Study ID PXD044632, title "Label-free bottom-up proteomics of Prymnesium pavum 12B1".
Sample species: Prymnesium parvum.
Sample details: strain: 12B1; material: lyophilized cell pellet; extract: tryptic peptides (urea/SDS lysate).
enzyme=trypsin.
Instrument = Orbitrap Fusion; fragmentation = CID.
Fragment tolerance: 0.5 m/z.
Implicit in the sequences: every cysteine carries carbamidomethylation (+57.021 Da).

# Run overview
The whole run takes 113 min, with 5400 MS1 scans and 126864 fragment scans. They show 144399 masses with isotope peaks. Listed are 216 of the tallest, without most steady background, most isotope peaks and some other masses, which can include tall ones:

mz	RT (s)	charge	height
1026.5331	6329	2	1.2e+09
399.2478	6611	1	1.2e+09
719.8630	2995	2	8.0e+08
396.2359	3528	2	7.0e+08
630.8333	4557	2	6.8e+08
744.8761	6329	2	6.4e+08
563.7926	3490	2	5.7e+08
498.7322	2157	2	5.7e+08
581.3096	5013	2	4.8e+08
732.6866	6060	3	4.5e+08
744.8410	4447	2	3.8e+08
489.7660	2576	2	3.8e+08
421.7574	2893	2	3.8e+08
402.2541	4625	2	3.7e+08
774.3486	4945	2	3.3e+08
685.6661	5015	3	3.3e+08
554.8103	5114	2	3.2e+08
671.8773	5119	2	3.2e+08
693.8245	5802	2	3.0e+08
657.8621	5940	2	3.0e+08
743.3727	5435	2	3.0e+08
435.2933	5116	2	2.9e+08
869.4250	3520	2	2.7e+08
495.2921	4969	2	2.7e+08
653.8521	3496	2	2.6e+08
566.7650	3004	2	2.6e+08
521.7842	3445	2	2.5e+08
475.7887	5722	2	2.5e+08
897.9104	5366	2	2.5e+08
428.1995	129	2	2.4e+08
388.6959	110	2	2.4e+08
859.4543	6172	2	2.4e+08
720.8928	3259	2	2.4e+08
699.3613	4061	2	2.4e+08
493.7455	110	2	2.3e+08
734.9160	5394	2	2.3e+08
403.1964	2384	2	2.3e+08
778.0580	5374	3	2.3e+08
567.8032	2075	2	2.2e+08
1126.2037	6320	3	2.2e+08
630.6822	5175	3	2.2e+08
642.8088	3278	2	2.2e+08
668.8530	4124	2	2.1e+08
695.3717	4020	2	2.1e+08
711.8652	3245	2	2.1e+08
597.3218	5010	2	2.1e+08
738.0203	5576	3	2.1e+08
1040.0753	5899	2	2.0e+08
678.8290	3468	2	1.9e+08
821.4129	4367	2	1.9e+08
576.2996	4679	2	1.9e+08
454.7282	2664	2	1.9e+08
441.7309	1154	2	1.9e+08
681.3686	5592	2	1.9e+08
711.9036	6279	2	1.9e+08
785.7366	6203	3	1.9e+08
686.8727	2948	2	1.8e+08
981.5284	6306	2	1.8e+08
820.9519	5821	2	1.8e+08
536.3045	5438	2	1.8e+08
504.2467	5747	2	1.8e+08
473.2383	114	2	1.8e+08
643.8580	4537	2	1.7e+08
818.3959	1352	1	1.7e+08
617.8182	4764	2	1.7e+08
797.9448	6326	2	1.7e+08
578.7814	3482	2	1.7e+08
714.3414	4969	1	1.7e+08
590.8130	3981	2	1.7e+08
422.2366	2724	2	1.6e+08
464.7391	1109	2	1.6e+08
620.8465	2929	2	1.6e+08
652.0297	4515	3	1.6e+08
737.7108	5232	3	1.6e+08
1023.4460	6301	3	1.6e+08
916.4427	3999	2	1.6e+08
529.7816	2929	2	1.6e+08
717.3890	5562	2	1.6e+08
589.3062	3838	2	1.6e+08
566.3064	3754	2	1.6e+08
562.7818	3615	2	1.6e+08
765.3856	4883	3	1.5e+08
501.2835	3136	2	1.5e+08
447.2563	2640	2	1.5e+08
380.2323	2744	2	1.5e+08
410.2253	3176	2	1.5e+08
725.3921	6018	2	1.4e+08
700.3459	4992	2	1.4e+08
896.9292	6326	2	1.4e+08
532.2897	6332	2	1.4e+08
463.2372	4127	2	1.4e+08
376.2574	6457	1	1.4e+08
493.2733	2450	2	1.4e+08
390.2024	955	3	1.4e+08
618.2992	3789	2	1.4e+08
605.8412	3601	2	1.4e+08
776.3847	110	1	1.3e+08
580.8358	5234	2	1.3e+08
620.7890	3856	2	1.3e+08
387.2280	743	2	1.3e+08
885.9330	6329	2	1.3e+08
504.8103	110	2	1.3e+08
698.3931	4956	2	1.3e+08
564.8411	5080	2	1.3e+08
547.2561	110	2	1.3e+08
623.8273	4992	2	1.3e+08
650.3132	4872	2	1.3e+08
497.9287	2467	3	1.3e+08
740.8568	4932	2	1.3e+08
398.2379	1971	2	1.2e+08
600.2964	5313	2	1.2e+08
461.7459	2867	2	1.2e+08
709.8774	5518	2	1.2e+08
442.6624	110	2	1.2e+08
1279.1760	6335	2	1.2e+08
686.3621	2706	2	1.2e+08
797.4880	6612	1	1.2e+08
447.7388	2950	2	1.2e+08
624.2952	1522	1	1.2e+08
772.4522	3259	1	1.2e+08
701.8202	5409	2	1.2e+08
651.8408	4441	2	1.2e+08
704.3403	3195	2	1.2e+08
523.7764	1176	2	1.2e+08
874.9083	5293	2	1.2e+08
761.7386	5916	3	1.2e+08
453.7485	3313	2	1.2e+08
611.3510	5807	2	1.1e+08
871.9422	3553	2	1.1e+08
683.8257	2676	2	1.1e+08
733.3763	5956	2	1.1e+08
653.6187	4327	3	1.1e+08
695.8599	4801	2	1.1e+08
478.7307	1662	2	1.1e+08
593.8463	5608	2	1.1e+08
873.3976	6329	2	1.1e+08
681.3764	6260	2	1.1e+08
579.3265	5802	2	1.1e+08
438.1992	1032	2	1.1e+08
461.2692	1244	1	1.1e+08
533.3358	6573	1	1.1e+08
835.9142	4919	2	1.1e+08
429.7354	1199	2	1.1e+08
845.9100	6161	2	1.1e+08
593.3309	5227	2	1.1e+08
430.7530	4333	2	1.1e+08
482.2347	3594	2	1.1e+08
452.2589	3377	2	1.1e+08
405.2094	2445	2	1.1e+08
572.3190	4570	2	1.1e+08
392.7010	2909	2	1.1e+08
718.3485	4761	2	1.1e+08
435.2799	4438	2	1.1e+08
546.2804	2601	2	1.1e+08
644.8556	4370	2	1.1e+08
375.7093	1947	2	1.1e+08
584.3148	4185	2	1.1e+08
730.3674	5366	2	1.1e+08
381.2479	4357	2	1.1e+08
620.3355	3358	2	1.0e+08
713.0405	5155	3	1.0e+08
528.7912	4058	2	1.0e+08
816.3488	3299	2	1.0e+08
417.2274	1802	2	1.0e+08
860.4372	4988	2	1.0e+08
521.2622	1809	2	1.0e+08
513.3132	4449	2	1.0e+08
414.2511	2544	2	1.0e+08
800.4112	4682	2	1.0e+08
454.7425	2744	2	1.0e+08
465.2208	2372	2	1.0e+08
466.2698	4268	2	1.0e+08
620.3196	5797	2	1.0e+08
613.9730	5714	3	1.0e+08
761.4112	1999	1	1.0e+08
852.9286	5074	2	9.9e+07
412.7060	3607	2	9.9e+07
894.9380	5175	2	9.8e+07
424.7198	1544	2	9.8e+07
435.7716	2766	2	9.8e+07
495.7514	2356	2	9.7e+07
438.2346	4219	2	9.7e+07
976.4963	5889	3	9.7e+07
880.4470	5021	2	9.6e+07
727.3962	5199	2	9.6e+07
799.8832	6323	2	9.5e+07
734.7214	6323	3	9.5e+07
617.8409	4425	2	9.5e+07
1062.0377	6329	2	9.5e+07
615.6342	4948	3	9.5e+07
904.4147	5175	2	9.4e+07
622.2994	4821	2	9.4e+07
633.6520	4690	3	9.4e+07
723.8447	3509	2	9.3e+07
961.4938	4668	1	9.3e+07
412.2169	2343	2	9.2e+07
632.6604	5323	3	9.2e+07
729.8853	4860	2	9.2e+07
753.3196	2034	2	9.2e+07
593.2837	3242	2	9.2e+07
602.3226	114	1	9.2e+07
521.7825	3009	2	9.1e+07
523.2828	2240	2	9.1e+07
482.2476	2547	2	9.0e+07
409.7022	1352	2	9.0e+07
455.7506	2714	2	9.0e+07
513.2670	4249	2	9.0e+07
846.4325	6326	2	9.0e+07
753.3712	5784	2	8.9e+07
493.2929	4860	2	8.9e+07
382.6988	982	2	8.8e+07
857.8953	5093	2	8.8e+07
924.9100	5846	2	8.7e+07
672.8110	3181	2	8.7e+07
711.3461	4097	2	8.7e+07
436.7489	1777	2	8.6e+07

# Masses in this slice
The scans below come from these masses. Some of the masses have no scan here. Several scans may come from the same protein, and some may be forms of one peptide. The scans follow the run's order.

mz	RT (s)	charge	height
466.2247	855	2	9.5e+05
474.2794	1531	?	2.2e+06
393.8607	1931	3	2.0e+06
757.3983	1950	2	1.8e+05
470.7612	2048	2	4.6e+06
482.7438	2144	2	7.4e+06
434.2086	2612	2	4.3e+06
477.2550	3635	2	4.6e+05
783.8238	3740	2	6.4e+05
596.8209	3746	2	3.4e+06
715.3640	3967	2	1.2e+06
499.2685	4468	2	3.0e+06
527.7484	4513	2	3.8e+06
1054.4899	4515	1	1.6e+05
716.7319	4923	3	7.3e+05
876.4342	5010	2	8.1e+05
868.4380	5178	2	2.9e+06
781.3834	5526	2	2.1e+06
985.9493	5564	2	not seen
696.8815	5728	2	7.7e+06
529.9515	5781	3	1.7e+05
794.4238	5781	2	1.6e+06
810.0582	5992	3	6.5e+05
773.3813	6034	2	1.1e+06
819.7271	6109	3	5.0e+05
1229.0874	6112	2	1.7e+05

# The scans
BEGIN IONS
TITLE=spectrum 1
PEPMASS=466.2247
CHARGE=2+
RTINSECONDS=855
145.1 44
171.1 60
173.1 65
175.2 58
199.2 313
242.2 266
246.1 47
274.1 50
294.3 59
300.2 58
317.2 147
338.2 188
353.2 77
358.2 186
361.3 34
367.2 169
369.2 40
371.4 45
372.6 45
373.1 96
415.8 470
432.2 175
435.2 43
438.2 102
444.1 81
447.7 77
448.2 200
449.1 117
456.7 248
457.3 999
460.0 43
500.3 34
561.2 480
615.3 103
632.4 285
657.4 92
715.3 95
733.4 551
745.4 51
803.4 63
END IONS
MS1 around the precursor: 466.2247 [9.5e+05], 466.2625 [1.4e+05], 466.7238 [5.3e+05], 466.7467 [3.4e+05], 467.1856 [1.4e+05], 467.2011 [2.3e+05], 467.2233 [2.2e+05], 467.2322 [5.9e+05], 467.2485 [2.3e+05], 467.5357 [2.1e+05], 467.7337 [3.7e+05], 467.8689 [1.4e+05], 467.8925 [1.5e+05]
Rank 1: TPTAEDAAR
Confidence: 99%
Fragment annotation:
457.3,p-H2O^2+
733.4,y7
561.2,y5
415.8,y8^2+
199.2,b2
632.4,y6
358.2,y7-H2O^2+
432.2,y4
367.2,y7^2+
317.2,y3
615.3,b6
715.3,y7-H2O
353.2,b4-H2O
171.1,a2
175.2,y1
246.1,y2
500.3,b5

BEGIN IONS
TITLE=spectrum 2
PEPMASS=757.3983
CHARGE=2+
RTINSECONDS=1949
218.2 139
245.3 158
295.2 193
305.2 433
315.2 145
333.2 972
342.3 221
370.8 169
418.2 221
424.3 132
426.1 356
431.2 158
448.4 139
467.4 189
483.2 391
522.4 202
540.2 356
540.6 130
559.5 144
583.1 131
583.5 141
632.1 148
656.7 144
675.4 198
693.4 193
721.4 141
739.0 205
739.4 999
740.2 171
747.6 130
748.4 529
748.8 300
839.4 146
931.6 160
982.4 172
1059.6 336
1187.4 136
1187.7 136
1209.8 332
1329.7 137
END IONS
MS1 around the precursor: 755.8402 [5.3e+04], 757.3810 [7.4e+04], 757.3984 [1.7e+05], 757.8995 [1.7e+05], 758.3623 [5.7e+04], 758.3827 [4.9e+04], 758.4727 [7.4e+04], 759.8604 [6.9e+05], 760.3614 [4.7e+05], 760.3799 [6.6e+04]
Rank 1: LAAAQQQQEQISAK
Confidence: 99%
Fragment annotation:
748.4,p-H2O^2+
305.2,y3
1059.6,y9
1209.8,b11
418.2,y4
675.4,y6
693.4,b7-H2O
931.6,y8
839.4,b8
583.5,b6
218.2,y2
1329.7,y12
1187.7,y10

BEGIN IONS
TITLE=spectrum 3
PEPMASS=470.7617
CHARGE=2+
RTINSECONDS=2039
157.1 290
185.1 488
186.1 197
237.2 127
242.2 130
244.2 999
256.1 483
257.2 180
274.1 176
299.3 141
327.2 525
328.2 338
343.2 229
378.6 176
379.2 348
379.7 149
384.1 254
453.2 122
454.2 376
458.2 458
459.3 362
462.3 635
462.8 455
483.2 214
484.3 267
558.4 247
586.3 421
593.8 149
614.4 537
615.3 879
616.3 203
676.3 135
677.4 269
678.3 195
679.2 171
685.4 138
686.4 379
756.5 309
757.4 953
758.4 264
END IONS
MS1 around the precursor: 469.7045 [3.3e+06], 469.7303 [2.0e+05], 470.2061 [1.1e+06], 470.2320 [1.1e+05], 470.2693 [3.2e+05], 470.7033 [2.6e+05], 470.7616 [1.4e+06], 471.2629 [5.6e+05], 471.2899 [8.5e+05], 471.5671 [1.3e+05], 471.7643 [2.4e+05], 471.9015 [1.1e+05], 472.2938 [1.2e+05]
Rank 1: AIAAGVDPAR
Confidence: 99%
Fragment annotation:
614.4,y6
327.2,b4
185.1,b2
256.1,b3
458.2,y4
379.2,y8^2+
756.5,y8
157.1,a2 or y1-H2O
677.4,b8-H2O
384.1,b5
343.2,y3
483.2,b6
685.4,y7

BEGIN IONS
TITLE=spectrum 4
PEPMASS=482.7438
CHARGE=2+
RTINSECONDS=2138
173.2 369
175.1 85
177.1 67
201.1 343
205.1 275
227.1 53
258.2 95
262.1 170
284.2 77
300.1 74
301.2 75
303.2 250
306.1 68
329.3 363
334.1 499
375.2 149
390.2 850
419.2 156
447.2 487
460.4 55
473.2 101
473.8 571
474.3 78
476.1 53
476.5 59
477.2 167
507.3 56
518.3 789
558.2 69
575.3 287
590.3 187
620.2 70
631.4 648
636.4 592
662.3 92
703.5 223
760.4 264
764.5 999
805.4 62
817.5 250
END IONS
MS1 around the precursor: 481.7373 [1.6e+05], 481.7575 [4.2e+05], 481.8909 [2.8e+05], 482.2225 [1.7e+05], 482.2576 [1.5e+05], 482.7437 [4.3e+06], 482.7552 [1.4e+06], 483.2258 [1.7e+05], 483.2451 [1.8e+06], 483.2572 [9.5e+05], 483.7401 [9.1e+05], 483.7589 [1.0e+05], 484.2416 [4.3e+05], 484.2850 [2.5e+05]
Rank 1: FGELQSGAR
Confidence: 99%
Fragment annotation:
390.2,y4
518.3,y5
631.4,y6
473.8,p-H2O^2+
334.1,b3
447.2,b4
575.3,b5
205.1,b2
760.4,y7
303.2,y3
817.5,y8
419.2,a4
662.3,b6
175.1,y1
558.2,b5-NH3
306.1,a3
177.1,a2

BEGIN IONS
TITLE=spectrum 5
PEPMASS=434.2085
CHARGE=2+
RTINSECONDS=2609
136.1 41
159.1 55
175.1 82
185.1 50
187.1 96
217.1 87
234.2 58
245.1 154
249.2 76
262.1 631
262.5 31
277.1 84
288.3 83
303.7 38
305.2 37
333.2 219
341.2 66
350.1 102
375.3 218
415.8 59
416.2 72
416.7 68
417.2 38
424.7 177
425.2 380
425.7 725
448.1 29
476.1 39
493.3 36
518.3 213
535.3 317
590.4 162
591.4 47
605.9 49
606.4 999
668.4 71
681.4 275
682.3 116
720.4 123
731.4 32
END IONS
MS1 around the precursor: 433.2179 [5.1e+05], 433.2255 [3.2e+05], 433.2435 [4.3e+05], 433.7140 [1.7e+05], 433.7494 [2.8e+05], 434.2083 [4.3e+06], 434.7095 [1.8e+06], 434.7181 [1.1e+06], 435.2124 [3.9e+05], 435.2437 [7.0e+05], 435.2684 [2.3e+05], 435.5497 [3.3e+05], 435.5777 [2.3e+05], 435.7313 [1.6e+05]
Rank 1: FNACSLR
Confidence: 99%
Fragment annotation:
606.4,y5
262.1,b2
425.2,p-H2O^2+
535.3,y4
333.2,b3
375.3,y3
518.3,y4-NH3
245.1,b2-NH3
720.4,y6
288.3,y2
175.1,y1
234.2,a2
476.1,b4-NH3
303.7,y5^2+
305.2,a3
493.3,b4

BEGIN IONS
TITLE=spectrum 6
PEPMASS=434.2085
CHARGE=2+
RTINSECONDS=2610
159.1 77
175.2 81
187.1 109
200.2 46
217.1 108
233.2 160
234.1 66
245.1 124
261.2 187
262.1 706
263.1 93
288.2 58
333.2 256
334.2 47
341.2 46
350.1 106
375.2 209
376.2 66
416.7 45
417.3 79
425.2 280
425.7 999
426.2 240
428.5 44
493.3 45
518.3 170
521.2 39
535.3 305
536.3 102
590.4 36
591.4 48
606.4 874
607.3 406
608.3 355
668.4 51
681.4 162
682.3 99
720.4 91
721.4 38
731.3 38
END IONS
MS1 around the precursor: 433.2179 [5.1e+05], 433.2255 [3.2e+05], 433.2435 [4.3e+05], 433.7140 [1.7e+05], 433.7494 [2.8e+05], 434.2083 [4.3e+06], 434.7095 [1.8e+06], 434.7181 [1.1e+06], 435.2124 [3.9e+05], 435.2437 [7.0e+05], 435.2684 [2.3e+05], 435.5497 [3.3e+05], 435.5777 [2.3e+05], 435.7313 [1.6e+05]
Same precursor as scan 5 and at about the same time. The peaks in common include that scan's b3, b4, y1, y2, y3, y4, y5 and y6.
Rank 1: FNACSLR
Confidence: 99%
Fragment annotation:
425.7,p-H2O^2+
606.4,y5
262.1,b2
607.3,y5 iso1
535.3,y4
333.2,b3
375.2,y3
518.3,y4-NH3
245.1,b2-NH3
536.3,y4 iso1
720.4,y6
175.2,y1
376.2,y3 iso1
288.2,y2
493.3,b4
721.4,y6 iso1

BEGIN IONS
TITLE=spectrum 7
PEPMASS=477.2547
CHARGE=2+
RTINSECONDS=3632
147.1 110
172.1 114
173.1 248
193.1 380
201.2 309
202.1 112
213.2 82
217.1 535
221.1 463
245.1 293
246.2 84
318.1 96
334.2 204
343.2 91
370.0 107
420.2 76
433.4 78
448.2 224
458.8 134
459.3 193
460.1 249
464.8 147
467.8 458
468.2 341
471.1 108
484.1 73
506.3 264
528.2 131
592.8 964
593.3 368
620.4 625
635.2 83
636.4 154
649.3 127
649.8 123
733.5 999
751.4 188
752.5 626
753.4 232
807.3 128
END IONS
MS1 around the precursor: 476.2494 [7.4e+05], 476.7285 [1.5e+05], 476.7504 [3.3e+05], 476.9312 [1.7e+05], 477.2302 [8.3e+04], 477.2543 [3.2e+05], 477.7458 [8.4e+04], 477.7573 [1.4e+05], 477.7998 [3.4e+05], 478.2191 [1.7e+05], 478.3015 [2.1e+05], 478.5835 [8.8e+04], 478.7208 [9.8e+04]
Rank 1: GYLNPYVK
Confidence: 99%
Fragment annotation:
733.5,y6
620.4,y5
221.1,b2
467.8,p-H2O^2+
193.1,a2
506.3,y4
448.2,b4
334.2,b3
528.2,b5-NH3
807.3,b7
147.1,y1
246.2,y2
420.2,a4

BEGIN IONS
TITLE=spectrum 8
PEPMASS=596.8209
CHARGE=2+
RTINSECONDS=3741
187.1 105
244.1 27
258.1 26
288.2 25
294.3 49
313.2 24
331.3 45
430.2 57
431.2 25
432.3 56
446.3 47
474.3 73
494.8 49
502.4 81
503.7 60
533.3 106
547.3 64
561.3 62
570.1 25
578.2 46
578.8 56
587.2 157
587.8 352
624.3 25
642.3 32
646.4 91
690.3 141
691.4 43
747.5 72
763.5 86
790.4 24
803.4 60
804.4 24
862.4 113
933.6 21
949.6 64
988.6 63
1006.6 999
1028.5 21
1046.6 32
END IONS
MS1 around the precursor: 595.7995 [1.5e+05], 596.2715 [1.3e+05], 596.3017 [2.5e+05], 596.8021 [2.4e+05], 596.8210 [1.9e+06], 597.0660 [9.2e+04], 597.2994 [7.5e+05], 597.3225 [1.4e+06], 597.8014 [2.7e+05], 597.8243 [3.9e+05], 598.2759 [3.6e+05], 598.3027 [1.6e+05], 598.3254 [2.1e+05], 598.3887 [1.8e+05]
Rank 1: SVGSDTITTALK
Confidence: 99%
Fragment annotation:
1006.6,y10
587.8,p-H2O^2+
862.4,b9 or y8
533.3,y5
187.1,b2
646.4,y6
747.5,y7
547.3,b6
949.6,y9
988.6,y10-H2O
503.7,y10^2+
432.3,y4
446.3,b5
642.3,b7-H2O
1046.6,b11
244.1,b3
1028.5,b11-H2O
933.6,b10

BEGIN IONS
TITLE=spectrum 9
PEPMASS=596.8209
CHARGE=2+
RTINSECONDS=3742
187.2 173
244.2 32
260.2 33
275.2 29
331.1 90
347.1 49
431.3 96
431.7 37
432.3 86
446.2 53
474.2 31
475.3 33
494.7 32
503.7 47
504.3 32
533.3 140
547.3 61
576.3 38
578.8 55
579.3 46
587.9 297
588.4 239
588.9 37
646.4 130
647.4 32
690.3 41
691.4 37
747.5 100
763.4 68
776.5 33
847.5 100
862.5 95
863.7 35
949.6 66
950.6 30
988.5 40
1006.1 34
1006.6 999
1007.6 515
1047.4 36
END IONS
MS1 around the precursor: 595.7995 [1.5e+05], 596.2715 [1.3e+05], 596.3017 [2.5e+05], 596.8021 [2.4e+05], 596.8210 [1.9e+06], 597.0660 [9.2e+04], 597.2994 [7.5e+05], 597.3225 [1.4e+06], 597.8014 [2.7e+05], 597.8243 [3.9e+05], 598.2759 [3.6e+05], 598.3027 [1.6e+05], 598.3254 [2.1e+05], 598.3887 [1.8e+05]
The same precursor as scan 8 and at about the same time. Recurring here: scan 8's b6, y4, y5, y6, y7, y9, y10 and y10^2+.
Rank 1: SVGSDTITTALK
Confidence: 99%
Fragment annotation:
1006.6,y10
1007.6,y10 iso1
587.9,p-H2O^2+
187.2,b2
533.3,y5
646.4,y6
747.5,y7
862.5,y8
331.1,b4 or y3
432.3,y4
949.6,y9
547.3,b6
446.2,b5
503.7,y10^2+
988.5,y10-H2O
863.7,y8 iso1
260.2,y2
475.3,y9^2+
647.4,y6 iso1
244.2,b3
950.6,y9 iso1

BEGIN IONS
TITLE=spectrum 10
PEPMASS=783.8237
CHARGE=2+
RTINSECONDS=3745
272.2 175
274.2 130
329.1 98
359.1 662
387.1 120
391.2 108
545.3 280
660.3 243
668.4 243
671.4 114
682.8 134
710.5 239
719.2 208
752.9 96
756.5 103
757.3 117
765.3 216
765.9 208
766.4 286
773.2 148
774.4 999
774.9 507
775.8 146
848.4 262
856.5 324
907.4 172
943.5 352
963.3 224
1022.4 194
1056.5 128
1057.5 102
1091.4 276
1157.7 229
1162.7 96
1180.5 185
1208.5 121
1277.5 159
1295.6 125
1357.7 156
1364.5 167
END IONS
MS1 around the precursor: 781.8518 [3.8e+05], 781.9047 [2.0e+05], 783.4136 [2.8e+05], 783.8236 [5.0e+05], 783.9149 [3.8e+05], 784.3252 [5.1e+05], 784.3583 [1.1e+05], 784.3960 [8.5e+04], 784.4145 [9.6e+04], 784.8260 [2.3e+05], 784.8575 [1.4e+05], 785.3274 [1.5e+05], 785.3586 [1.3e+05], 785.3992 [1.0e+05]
Rank 1: TTSDAQDGMDWSPR
Confidence: 99%
Fragment annotation:
774.4,p-H2O^2+
359.1,y3
545.3,y4
1091.4,y9
848.4,y7
660.3,y5
963.3,y8
719.2,b7
1022.4,b10
272.2,y2
907.4,b9
1364.5,y12
1277.5,y11 or b12-H2O
682.8,y12^2+
1208.5,b11
387.1,b4-H2O

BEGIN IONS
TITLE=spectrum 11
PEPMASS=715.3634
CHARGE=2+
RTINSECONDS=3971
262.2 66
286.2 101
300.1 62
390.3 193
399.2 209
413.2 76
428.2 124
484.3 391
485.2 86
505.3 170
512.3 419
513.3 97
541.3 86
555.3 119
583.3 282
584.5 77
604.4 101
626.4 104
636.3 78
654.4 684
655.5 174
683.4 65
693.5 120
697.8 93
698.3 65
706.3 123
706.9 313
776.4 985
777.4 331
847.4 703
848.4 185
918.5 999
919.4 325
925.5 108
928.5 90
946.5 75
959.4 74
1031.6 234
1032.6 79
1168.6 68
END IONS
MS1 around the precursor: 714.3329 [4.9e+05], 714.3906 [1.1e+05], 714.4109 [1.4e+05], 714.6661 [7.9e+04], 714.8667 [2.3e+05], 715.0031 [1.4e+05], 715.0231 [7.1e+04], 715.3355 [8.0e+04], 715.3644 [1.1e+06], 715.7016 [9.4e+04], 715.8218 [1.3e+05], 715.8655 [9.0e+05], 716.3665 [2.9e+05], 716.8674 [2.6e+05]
Rank 1: VGELIAAGDVDGASR
Confidence: 99%
Fragment annotation:
918.5,y10
776.4,y8
847.4,y9
654.4,b7
512.3,b5
484.3,a5
777.4,y8 iso1
919.4,y10 iso1
583.3,b6
1031.6,y11
399.2,b4
390.3,y4
848.4,y9 iso1
655.5,b7 iso1
505.3,y5
706.3,p-H2O^2+
693.5,b8-H2O
555.3,a6
925.5,b10
286.2,b3
604.4,y6
513.3,b5 iso1
1032.6,y11 iso1
636.3,b7-H2O
584.5,b6 iso1
1168.6,b13
262.2,y2
683.4,a8

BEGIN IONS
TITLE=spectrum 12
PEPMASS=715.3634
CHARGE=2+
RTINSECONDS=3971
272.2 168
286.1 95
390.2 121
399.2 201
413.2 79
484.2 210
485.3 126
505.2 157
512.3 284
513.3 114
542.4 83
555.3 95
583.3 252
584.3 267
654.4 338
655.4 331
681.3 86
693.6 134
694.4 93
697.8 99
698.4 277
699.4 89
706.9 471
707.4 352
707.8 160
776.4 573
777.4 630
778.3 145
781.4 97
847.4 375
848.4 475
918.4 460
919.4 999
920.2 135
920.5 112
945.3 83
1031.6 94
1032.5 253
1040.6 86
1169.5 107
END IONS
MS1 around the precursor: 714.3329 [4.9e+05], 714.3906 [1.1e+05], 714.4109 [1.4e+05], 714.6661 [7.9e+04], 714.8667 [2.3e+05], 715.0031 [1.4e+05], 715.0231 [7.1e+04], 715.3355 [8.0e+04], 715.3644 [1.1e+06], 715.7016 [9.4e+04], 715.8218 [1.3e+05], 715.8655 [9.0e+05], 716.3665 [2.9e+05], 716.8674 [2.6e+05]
Same precursor as scan 11 and at about the same time. Shared peaks include scan 11's b6, b7, y4, y5, y8, y9, y10 and y11.
Rank 1: VGELIAAGDVDGASR
Confidence: 99%
Fragment annotation:
776.4,y8
918.4,y10
847.4,y9
654.4,b7
512.3,b5
583.3,b6
399.2,b4
505.2,y5
390.2,y4
513.3,b5 iso1
286.1,b3
555.3,a6
1031.6,y11
1040.6,b11

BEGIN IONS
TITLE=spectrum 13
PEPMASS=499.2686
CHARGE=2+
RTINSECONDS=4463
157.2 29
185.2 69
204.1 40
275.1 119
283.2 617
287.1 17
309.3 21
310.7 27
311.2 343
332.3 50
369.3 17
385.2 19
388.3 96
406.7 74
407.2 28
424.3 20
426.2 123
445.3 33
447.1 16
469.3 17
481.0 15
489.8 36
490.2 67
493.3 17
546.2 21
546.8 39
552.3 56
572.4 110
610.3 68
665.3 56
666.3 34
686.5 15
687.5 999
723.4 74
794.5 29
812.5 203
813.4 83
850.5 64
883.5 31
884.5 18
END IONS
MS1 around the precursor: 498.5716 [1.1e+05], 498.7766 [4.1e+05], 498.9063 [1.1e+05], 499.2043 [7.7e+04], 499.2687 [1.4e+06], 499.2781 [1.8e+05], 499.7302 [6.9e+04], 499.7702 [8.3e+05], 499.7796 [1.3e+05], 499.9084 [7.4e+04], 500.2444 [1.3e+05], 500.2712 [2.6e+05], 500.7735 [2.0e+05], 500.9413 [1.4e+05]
Rank 1: FYDALIAGK
Confidence: 99%
Fragment annotation:
687.5,y7
283.2,a2
311.2,b2
426.2,b3
275.1,y3
572.4,y6
388.3,y4
723.4,b6
610.3,b5
490.2,p-H2O^2+
850.5,y8
204.1,y2
794.5,b7

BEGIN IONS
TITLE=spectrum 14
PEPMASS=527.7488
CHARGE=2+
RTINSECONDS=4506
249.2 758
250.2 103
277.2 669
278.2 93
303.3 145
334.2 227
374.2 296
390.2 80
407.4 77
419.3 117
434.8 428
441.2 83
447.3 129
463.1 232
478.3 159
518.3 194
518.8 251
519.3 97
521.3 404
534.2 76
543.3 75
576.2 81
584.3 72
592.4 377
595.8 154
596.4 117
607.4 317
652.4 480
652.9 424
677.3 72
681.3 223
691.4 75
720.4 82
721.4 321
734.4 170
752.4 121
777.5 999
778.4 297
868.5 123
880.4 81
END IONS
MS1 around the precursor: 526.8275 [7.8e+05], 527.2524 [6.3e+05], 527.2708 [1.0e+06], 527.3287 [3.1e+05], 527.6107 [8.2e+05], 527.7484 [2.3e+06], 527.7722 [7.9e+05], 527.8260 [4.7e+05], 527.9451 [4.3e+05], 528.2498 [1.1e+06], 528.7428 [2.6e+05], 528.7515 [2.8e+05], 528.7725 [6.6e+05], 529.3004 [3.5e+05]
Rank 1: DAFEAFAQR
Confidence: 99%
Fragment annotation:
434.8,y7^2+
521.3,y4
592.4,y5
721.4,y6
374.2,y3
518.8,p-H2O^2+
463.1,b4
334.2,b3
681.3,b6
734.4,b7-H2O
303.3,y2
868.5,y7
752.4,b7
880.4,b8
534.2,b5

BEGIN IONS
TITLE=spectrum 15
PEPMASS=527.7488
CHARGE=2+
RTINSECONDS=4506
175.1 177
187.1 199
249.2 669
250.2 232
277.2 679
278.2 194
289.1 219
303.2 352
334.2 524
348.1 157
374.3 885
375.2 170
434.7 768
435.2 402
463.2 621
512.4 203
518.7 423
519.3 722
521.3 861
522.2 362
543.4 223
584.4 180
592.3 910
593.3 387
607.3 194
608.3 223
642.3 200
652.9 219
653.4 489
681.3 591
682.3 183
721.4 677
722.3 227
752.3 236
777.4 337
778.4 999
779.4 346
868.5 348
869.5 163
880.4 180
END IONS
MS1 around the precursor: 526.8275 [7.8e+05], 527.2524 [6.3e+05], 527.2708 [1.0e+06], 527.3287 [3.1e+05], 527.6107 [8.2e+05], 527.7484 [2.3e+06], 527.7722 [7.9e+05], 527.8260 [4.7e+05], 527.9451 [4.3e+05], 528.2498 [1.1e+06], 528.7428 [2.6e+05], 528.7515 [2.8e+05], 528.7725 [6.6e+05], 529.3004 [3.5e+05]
Same precursor as scan 14 and at about the same time. Shared peaks include scan 14's b8, y2, y3, y4, y5, y6, y7 and y7^2+.
Rank 1: DAFEAFAQR
Confidence: 99%
Fragment annotation:
592.3,y5
374.3,y3
521.3,y4
434.7,y7^2+
721.4,y6
463.2,b4
681.3,b6
334.2,b3
518.7,p-H2O^2+
593.3,y5 iso1
522.2,y4 iso1
303.2,y2
868.5,y7
752.3,b7
722.3,y6 iso1
187.1,b2
682.3,b6 iso1
880.4,b8
175.1,y1
375.2,y3 iso1
869.5,y7 iso1

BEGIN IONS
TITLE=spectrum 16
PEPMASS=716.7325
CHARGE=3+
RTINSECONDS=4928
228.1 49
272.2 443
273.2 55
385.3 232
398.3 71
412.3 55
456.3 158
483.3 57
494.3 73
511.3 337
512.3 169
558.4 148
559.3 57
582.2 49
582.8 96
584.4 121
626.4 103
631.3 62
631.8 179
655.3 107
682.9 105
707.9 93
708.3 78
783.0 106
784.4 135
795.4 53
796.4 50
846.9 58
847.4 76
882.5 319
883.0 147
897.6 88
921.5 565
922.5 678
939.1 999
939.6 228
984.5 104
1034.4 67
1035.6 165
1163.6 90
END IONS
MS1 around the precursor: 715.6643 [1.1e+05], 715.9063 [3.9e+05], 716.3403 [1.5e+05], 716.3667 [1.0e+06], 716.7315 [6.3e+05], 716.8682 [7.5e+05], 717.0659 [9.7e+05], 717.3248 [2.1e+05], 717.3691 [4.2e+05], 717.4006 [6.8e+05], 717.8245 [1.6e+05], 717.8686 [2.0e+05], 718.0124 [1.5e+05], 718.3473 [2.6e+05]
Rank 1: VPVRPSYGGAPAVLEAQALPR
Confidence: 90%
Fragment annotation:
939.1,b19^2+
272.2,y2
882.5,b18^2+
385.3,y3
456.3,y4
784.4,y7
584.4,y5
655.3,y6
783.0,b16^2+
682.9,b14^2+
984.5,b10
626.4,b13^2+
582.8,y11^2+
897.6,y8
846.9,b17^2+

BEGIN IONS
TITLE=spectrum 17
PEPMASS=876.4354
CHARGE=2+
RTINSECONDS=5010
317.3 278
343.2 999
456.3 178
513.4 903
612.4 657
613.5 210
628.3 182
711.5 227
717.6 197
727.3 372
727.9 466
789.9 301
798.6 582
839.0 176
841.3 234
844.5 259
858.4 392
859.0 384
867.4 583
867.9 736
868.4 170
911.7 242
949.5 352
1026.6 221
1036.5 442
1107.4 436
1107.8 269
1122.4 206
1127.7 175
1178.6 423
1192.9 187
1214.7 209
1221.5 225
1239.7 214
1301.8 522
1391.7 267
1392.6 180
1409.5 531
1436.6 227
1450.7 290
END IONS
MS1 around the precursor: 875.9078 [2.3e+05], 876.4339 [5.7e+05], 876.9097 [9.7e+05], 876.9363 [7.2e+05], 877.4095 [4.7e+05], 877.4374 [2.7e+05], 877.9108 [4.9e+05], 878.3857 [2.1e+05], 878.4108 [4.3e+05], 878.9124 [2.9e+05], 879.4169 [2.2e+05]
Rank 1: M[+15.9949]SSESSTDLSVVGLPVK
Confidence: 99%
Fragment annotation:
343.2,y3
513.4,y5
867.9,p-H2O^2+
612.4,y6
798.6,y8
1301.8,y13
1391.7,b14-H2O
911.7,y9
841.3,b8
711.5,y7
1221.5,b12-H2O
1026.6,y10
1239.7,b12
613.5,y6 iso1
1214.7,y12
1122.4,b11-H2O
1392.6,b14-H2O iso1
456.3,y4
1127.7,y11

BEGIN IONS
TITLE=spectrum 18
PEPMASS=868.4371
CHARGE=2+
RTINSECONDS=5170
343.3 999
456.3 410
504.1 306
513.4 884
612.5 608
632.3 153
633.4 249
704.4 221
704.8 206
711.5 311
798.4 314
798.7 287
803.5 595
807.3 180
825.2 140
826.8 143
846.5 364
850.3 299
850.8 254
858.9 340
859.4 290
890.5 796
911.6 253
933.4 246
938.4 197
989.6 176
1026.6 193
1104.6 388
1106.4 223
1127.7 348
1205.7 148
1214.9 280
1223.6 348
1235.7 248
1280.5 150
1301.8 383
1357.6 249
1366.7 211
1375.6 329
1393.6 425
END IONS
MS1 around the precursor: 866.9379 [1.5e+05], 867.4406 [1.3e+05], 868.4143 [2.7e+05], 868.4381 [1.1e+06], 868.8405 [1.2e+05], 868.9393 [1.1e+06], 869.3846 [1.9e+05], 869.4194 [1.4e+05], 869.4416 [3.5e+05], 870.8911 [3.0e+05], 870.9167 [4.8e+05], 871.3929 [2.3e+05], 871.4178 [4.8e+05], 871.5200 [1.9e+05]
Compared with scan 17, the neutral mass is about 16.00 Da lighter. Shared peaks include that scan's y6, y7, y8, y9, y10, y11, y12 and y13. Moved by the same mass: scan 17's b8 to 825.2, b12 to 1223.6.
Rank 1: MSSESSTDLSVVGLPVK
Confidence: 99%
Fragment annotation:
343.3,y3
513.4,y5
612.5,y6
1393.6,b14
456.3,y4 or y9^2+
1301.8,y13
1127.7,y11
1223.6,b12
798.4,y8
711.5,y7
504.1,b5-H2O
859.4,p-H2O^2+
1214.9,y12
911.6,y9
1106.4,b11-H2O
938.4,b9
1026.6,y10
807.3,b8-H2O
1280.5,b13
1205.7,b12-H2O
825.2,b8

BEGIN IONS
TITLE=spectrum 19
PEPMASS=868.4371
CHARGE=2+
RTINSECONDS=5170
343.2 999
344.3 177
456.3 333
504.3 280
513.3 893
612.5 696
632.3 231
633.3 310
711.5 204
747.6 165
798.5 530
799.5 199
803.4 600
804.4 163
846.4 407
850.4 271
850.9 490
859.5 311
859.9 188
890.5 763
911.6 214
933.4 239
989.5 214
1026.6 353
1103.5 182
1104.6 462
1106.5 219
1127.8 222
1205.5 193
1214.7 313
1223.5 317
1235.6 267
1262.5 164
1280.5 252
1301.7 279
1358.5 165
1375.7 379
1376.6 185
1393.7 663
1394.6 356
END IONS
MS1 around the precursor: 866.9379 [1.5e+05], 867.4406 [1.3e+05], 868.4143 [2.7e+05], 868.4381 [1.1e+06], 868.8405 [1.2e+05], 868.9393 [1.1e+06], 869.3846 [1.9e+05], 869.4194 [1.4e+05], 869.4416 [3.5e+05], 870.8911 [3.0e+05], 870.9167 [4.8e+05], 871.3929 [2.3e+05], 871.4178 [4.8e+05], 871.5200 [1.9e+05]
Same precursor as scan 18 and at about the same time. Recurring here: that scan's y6, y7, y8, y9, y10, y11, y12 and y13.
Rank 1: MSSESSTDLSVVGLPVK
Confidence: 99%
Fragment annotation:
343.2,y3
513.3,y5
612.5,y6
1393.7,b14
803.4,y16^2+
798.5,y8
1394.6,b14 iso1
1026.6,y10
456.3,y4
1223.5,b12
1214.7,y12
859.5,p-H2O^2+
504.3,b5-H2O
1301.7,y13
1280.5,b13
1127.8,y11
1106.5,b11-H2O
911.6,y9
711.5,y7
799.5,y8 iso1
1205.5,b12-H2O
1262.5,b13-H2O

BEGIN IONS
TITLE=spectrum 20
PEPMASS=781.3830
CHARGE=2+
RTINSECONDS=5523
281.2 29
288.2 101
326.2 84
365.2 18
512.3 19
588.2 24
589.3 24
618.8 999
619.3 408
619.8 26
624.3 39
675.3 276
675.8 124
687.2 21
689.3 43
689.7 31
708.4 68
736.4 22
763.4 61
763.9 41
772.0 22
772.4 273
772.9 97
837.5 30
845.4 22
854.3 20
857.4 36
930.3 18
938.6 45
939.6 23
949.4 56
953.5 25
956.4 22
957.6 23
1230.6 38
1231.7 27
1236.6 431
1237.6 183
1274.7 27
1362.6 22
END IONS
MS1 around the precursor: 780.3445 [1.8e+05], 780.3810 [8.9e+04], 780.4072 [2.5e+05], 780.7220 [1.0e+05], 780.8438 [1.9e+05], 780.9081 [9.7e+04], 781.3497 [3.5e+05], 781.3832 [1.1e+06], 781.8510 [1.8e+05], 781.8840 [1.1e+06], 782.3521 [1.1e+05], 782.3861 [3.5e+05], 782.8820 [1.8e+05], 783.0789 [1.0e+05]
Rank 1: ALM[+15.9949]YETEPVFFAK
Confidence: 90%
Fragment annotation:
772.4,p-H2O^2+
708.4,y6
938.6,y8
689.3,y11^2+
624.3,b5
1230.6,y10
837.5,y7
1231.7,y10 iso1
939.6,y8 iso1
854.3,b7
512.3,y4
365.2,y3

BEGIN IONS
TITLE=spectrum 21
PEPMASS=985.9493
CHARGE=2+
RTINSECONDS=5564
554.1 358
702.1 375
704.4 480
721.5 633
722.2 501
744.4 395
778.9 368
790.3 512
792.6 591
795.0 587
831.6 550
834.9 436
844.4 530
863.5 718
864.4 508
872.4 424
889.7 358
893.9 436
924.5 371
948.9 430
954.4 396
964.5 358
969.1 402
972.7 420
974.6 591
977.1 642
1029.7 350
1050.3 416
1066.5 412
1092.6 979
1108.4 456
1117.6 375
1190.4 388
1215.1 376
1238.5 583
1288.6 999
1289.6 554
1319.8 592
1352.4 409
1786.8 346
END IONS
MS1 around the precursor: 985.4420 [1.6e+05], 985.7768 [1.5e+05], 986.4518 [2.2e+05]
Rank 1: no confident match

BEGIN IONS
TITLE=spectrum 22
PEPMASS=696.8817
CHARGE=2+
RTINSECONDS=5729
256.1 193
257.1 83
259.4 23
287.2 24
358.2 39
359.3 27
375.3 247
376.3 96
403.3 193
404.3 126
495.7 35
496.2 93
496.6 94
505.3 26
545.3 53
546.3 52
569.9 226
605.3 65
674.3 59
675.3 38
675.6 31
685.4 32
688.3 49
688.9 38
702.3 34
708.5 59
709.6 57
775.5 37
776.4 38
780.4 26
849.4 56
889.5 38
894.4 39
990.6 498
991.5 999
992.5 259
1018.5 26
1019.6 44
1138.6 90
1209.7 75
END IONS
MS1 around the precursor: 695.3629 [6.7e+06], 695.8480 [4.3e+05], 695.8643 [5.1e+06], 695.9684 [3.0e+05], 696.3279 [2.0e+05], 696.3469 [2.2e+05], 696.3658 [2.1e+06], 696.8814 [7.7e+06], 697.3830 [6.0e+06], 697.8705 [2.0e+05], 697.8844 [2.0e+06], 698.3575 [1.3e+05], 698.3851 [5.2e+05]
Rank 1: ALAFPNAYGLTVR
Confidence: 99%
Fragment annotation:
990.6,y9
375.3,y3
256.1,b3
403.3,b4
496.2,y9^2+
708.5,y6
545.3,y5
358.2,y3-NH3
685.4,b7
1018.5,b10

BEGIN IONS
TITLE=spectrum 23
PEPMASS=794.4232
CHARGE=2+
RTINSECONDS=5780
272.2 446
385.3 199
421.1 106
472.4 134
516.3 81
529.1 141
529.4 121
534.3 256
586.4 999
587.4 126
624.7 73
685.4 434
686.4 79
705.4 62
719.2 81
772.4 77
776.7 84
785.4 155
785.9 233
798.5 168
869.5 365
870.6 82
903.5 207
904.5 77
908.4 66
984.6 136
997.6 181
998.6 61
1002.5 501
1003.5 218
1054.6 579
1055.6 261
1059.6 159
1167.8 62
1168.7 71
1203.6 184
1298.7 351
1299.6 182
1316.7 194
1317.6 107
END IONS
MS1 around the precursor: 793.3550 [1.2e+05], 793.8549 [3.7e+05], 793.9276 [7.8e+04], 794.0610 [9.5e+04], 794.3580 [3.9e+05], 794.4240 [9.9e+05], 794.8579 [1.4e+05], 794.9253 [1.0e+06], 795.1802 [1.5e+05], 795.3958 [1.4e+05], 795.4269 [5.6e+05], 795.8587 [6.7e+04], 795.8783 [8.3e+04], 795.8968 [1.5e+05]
Rank 1: FSDALGQALVGGSIPR
Confidence: 99%
Fragment annotation:
586.4,y6
1054.6,y11
1002.5,b10
272.2,y2
685.4,y7
869.5,y9
1298.7,b14-H2O
1055.6,y11 iso1
534.3,b5
1003.5,b10 iso1
903.5,b9
385.3,y3
1316.7,b14
1203.6,b13
1299.6,b14-H2O iso1
997.6,y10
798.5,y8
1059.6,b11
785.4,p-H2O^2+
984.6,b10-H2O
472.4,y4
587.4,y6 iso1
529.4,y5
1317.6,b14 iso1
421.1,b4
870.6,y9 iso1
719.2,b7
516.3,b5-H2O
686.4,y7 iso1
904.5,b9 iso1
772.4,b8-H2O
1167.8,y12
998.6,y10 iso1

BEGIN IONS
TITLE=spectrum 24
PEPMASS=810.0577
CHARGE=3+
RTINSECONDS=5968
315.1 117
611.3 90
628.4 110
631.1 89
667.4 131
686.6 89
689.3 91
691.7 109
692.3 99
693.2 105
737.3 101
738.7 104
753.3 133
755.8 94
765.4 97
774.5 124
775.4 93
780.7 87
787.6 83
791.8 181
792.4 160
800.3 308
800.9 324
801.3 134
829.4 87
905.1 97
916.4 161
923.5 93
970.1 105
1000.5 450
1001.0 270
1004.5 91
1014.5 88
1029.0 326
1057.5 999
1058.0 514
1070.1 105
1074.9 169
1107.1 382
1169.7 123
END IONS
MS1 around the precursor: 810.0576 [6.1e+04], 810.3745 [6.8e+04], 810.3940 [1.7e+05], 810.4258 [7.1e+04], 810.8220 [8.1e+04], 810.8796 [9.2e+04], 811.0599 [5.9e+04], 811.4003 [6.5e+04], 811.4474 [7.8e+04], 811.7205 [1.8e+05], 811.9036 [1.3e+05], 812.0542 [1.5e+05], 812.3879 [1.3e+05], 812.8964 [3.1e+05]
Rank 1: TNVGGPASSFGIWHELM[+15.9949]PEVQR
Confidence: 90%
Fragment annotation:
1057.5,y19^2+
1000.5,y17^2+
1107.1,y20^2+
1029.0,y18^2+
916.4,y15^2+
753.3,b9-H2O
667.4,b8-NH3 or y17^3+
315.1,b3
628.4,y5
738.7,y20^3+
755.8,y12^2+
611.3,y5-NH3 or y15^3+
686.6,y18^3+
829.4,y13^2+

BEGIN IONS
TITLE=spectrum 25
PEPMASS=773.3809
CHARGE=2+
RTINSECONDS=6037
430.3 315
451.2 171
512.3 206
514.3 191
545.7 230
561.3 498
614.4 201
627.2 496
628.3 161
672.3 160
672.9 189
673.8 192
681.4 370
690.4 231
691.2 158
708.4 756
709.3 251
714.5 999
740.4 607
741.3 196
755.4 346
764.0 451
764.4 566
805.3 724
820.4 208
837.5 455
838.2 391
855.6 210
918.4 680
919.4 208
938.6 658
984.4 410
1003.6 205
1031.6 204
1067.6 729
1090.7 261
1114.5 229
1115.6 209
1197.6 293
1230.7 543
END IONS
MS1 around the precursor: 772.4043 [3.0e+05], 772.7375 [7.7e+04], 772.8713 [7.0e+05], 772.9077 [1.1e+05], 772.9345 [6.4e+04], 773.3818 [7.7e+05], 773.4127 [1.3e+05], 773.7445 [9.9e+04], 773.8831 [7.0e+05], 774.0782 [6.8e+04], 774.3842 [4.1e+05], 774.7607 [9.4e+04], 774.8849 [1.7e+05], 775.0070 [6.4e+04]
Compared with scan 20, the neutral mass is about 16.00 Da lighter. Recurring here: that scan's y4, y6, y7, y8 and y10. Shifted by that mass, divided by the ion's charge: scan 20's y11^2+ to 681.4.
Rank 1: ALMYETEPVFFAK
Confidence: 99%
Fragment annotation:
708.4,y6
1067.6,y9
938.6,y8
764.4,p-H2O^2+
1230.7,y10
837.5,y7
681.4,y11^2+
820.4,y7-NH3 or b7-H2O
512.3,y4
451.2,a4
672.3,y11-H2O^2+

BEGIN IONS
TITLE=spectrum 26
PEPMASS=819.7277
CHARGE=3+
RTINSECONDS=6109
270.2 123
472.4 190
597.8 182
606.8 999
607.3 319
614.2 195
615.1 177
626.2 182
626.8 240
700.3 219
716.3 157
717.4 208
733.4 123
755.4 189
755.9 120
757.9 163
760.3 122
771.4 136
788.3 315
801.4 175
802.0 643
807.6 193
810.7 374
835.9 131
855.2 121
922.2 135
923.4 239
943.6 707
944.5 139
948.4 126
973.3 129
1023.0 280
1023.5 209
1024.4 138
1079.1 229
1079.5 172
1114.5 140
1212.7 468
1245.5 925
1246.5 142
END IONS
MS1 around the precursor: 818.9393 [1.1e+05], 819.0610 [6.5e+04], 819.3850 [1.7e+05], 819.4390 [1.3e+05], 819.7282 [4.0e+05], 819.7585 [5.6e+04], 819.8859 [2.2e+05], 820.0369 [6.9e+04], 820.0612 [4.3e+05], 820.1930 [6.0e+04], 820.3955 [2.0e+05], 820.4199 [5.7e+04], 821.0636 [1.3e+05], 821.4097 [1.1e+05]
Rank 1: SNCTPLDCPSIPATPGEPFVLGK
Confidence: 60%
Alternatives: none of these (confidence 40%)
Fragment annotation:
606.8,y12^2+
1245.5,b11
943.6,y9
1212.7,y12
788.3,b7
614.2,b11-H2O^2+
472.4,y9^2+
755.4,y15^2+
757.9,b14^2+
1246.5,b11 iso1
1114.5,b10-H2O
944.5,y9 iso1
771.4,y7-H2O or b7-NH3
948.4,b8
760.3,a7

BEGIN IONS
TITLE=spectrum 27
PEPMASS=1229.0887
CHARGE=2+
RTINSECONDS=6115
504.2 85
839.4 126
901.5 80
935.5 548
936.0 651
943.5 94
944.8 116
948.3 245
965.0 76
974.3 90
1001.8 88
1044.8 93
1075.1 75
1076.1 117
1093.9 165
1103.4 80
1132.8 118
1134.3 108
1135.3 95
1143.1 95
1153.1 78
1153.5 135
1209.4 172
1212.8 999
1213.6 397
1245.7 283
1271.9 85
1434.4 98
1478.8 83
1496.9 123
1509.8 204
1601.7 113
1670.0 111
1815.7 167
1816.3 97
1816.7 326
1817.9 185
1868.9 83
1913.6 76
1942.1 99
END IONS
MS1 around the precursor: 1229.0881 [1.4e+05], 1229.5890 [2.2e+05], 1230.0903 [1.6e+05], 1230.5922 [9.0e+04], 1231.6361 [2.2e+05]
Rank 1: SNCTPLDCPSIPATPGEPFVLGK
Confidence: 90%
Fragment annotation:
1212.8,y12
1213.6,y12 iso1
1245.7,b11
948.3,b8
1509.8,y15
1496.9,b14-H2O
1132.8,b10
1670.0,y16
943.5,y9
1044.8,y10

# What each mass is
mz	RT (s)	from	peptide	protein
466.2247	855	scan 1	TPTAEDAAR	Response regulatory domain-containing protein (A0AB34J7U9)
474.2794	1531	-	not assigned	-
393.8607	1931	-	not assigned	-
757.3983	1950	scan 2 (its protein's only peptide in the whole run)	LAAAQQQQEQISAK	Spindle assembly abnormal protein 6 N-terminal domain-containing protein (A0AB34IQP9) (rests on one peptide)
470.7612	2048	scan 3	AIAAGVDPAR	Diaminopimelate decarboxylase (A0AB34K3T7)
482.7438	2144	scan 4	FGELQSGAR	Diaminopimelate decarboxylase (A0AB34K3T7)
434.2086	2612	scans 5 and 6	FNACSLR	Diaminopimelate decarboxylase (A0AB34K3T7)
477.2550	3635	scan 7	GYLNPYVK	Protein transport protein SEC24 (A0AB34K270)
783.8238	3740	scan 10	TTSDAQDGMDWSPR	Uncharacterized protein (A0AB34JPY2)
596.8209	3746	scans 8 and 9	SVGSDTITTALK	Chalcone isomerase domain-containing protein (A0AB34ICK5)
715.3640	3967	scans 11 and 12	VGELIAAGDVDGASR	Response regulatory domain-containing protein (A0AB34J7U9)
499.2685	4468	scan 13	FYDALIAGK	Chalcone isomerase domain-containing protein (A0AB34ICK5)
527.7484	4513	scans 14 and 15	DAFEAFAQR	Diaminopimelate decarboxylase (A0AB34K3T7)
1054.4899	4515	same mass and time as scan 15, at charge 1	DAFEAFAQR	Diaminopimelate decarboxylase (A0AB34K3T7)
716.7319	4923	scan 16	VPVRPSYGGAPAVLEAQALPR	Protein transport protein SEC24 (A0AB34K270)
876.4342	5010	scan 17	M[+15.9949]SSESSTDLSVVGLPVK	Diaminopimelate decarboxylase (A0AB34K3T7)
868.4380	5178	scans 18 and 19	MSSESSTDLSVVGLPVK	Diaminopimelate decarboxylase (A0AB34K3T7)
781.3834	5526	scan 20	ALM[+15.9949]YETEPVFFAK	Autophagy-related protein 9 (A0AB34KAX9)
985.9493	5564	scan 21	not assigned	-
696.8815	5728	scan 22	ALAFPNAYGLTVR	Diaminopimelate decarboxylase (A0AB34K3T7)
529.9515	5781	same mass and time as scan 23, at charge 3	FSDALGQALVGGSIPR	Chalcone isomerase domain-containing protein (A0AB34ICK5)
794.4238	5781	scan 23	FSDALGQALVGGSIPR	Chalcone isomerase domain-containing protein (A0AB34ICK5)
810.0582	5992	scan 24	TNVGGPASSFGIWHELM[+15.9949]PEVQR	Diaminopimelate decarboxylase (A0AB34K3T7)
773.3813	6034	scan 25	ALMYETEPVFFAK	Autophagy-related protein 9 (A0AB34KAX9)
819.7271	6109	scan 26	SNCTPLDCPSIPATPGEPFVLGK (uncertain)	Autophagy-related protein 9 (A0AB34KAX9), if the peptide is right
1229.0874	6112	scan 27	SNCTPLDCPSIPATPGEPFVLGK	Autophagy-related protein 9 (A0AB34KAX9)

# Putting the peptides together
- Scans 1, 11 and 12: 2 peptides of Response regulatory domain-containing protein (AB1Y20_001880, A0AB34J7U9). These scans cover residues 28-36 and 581-595 of its 653 residues.
- Scans 3, 4, 5, 6, 14, 15, 17, 18, 19, 22 and 24: 7 peptides of Diaminopimelate decarboxylase (AB1Y20_009082, A0AB34K3T7). These scans cover residues 80-92, 125-134, 156-162, 167-175, 195-216 and 272-297 of its 467 residues.
- Scans 7 and 16: 2 peptides of Protein transport protein SEC24 (AB1Y20_009901, A0AB34K270). These scans cover residues 124-144 and 219-226 of its 926 residues.
- Scans 8, 9, 13 and 23: 3 peptides of Chalcone isomerase domain-containing protein (AB1Y20_016886, A0AB34ICK5). These scans cover residues 103-111, 123-134 and 149-164 of its 226 residues.
- Scans 20, 25 and 27: 2 peptides of Autophagy-related protein 9 (AB1Y20_001458, A0AB34KAX9). These scans cover residues 159-171 and 251-273 of its 523 residues. Scan 26 may belong here too.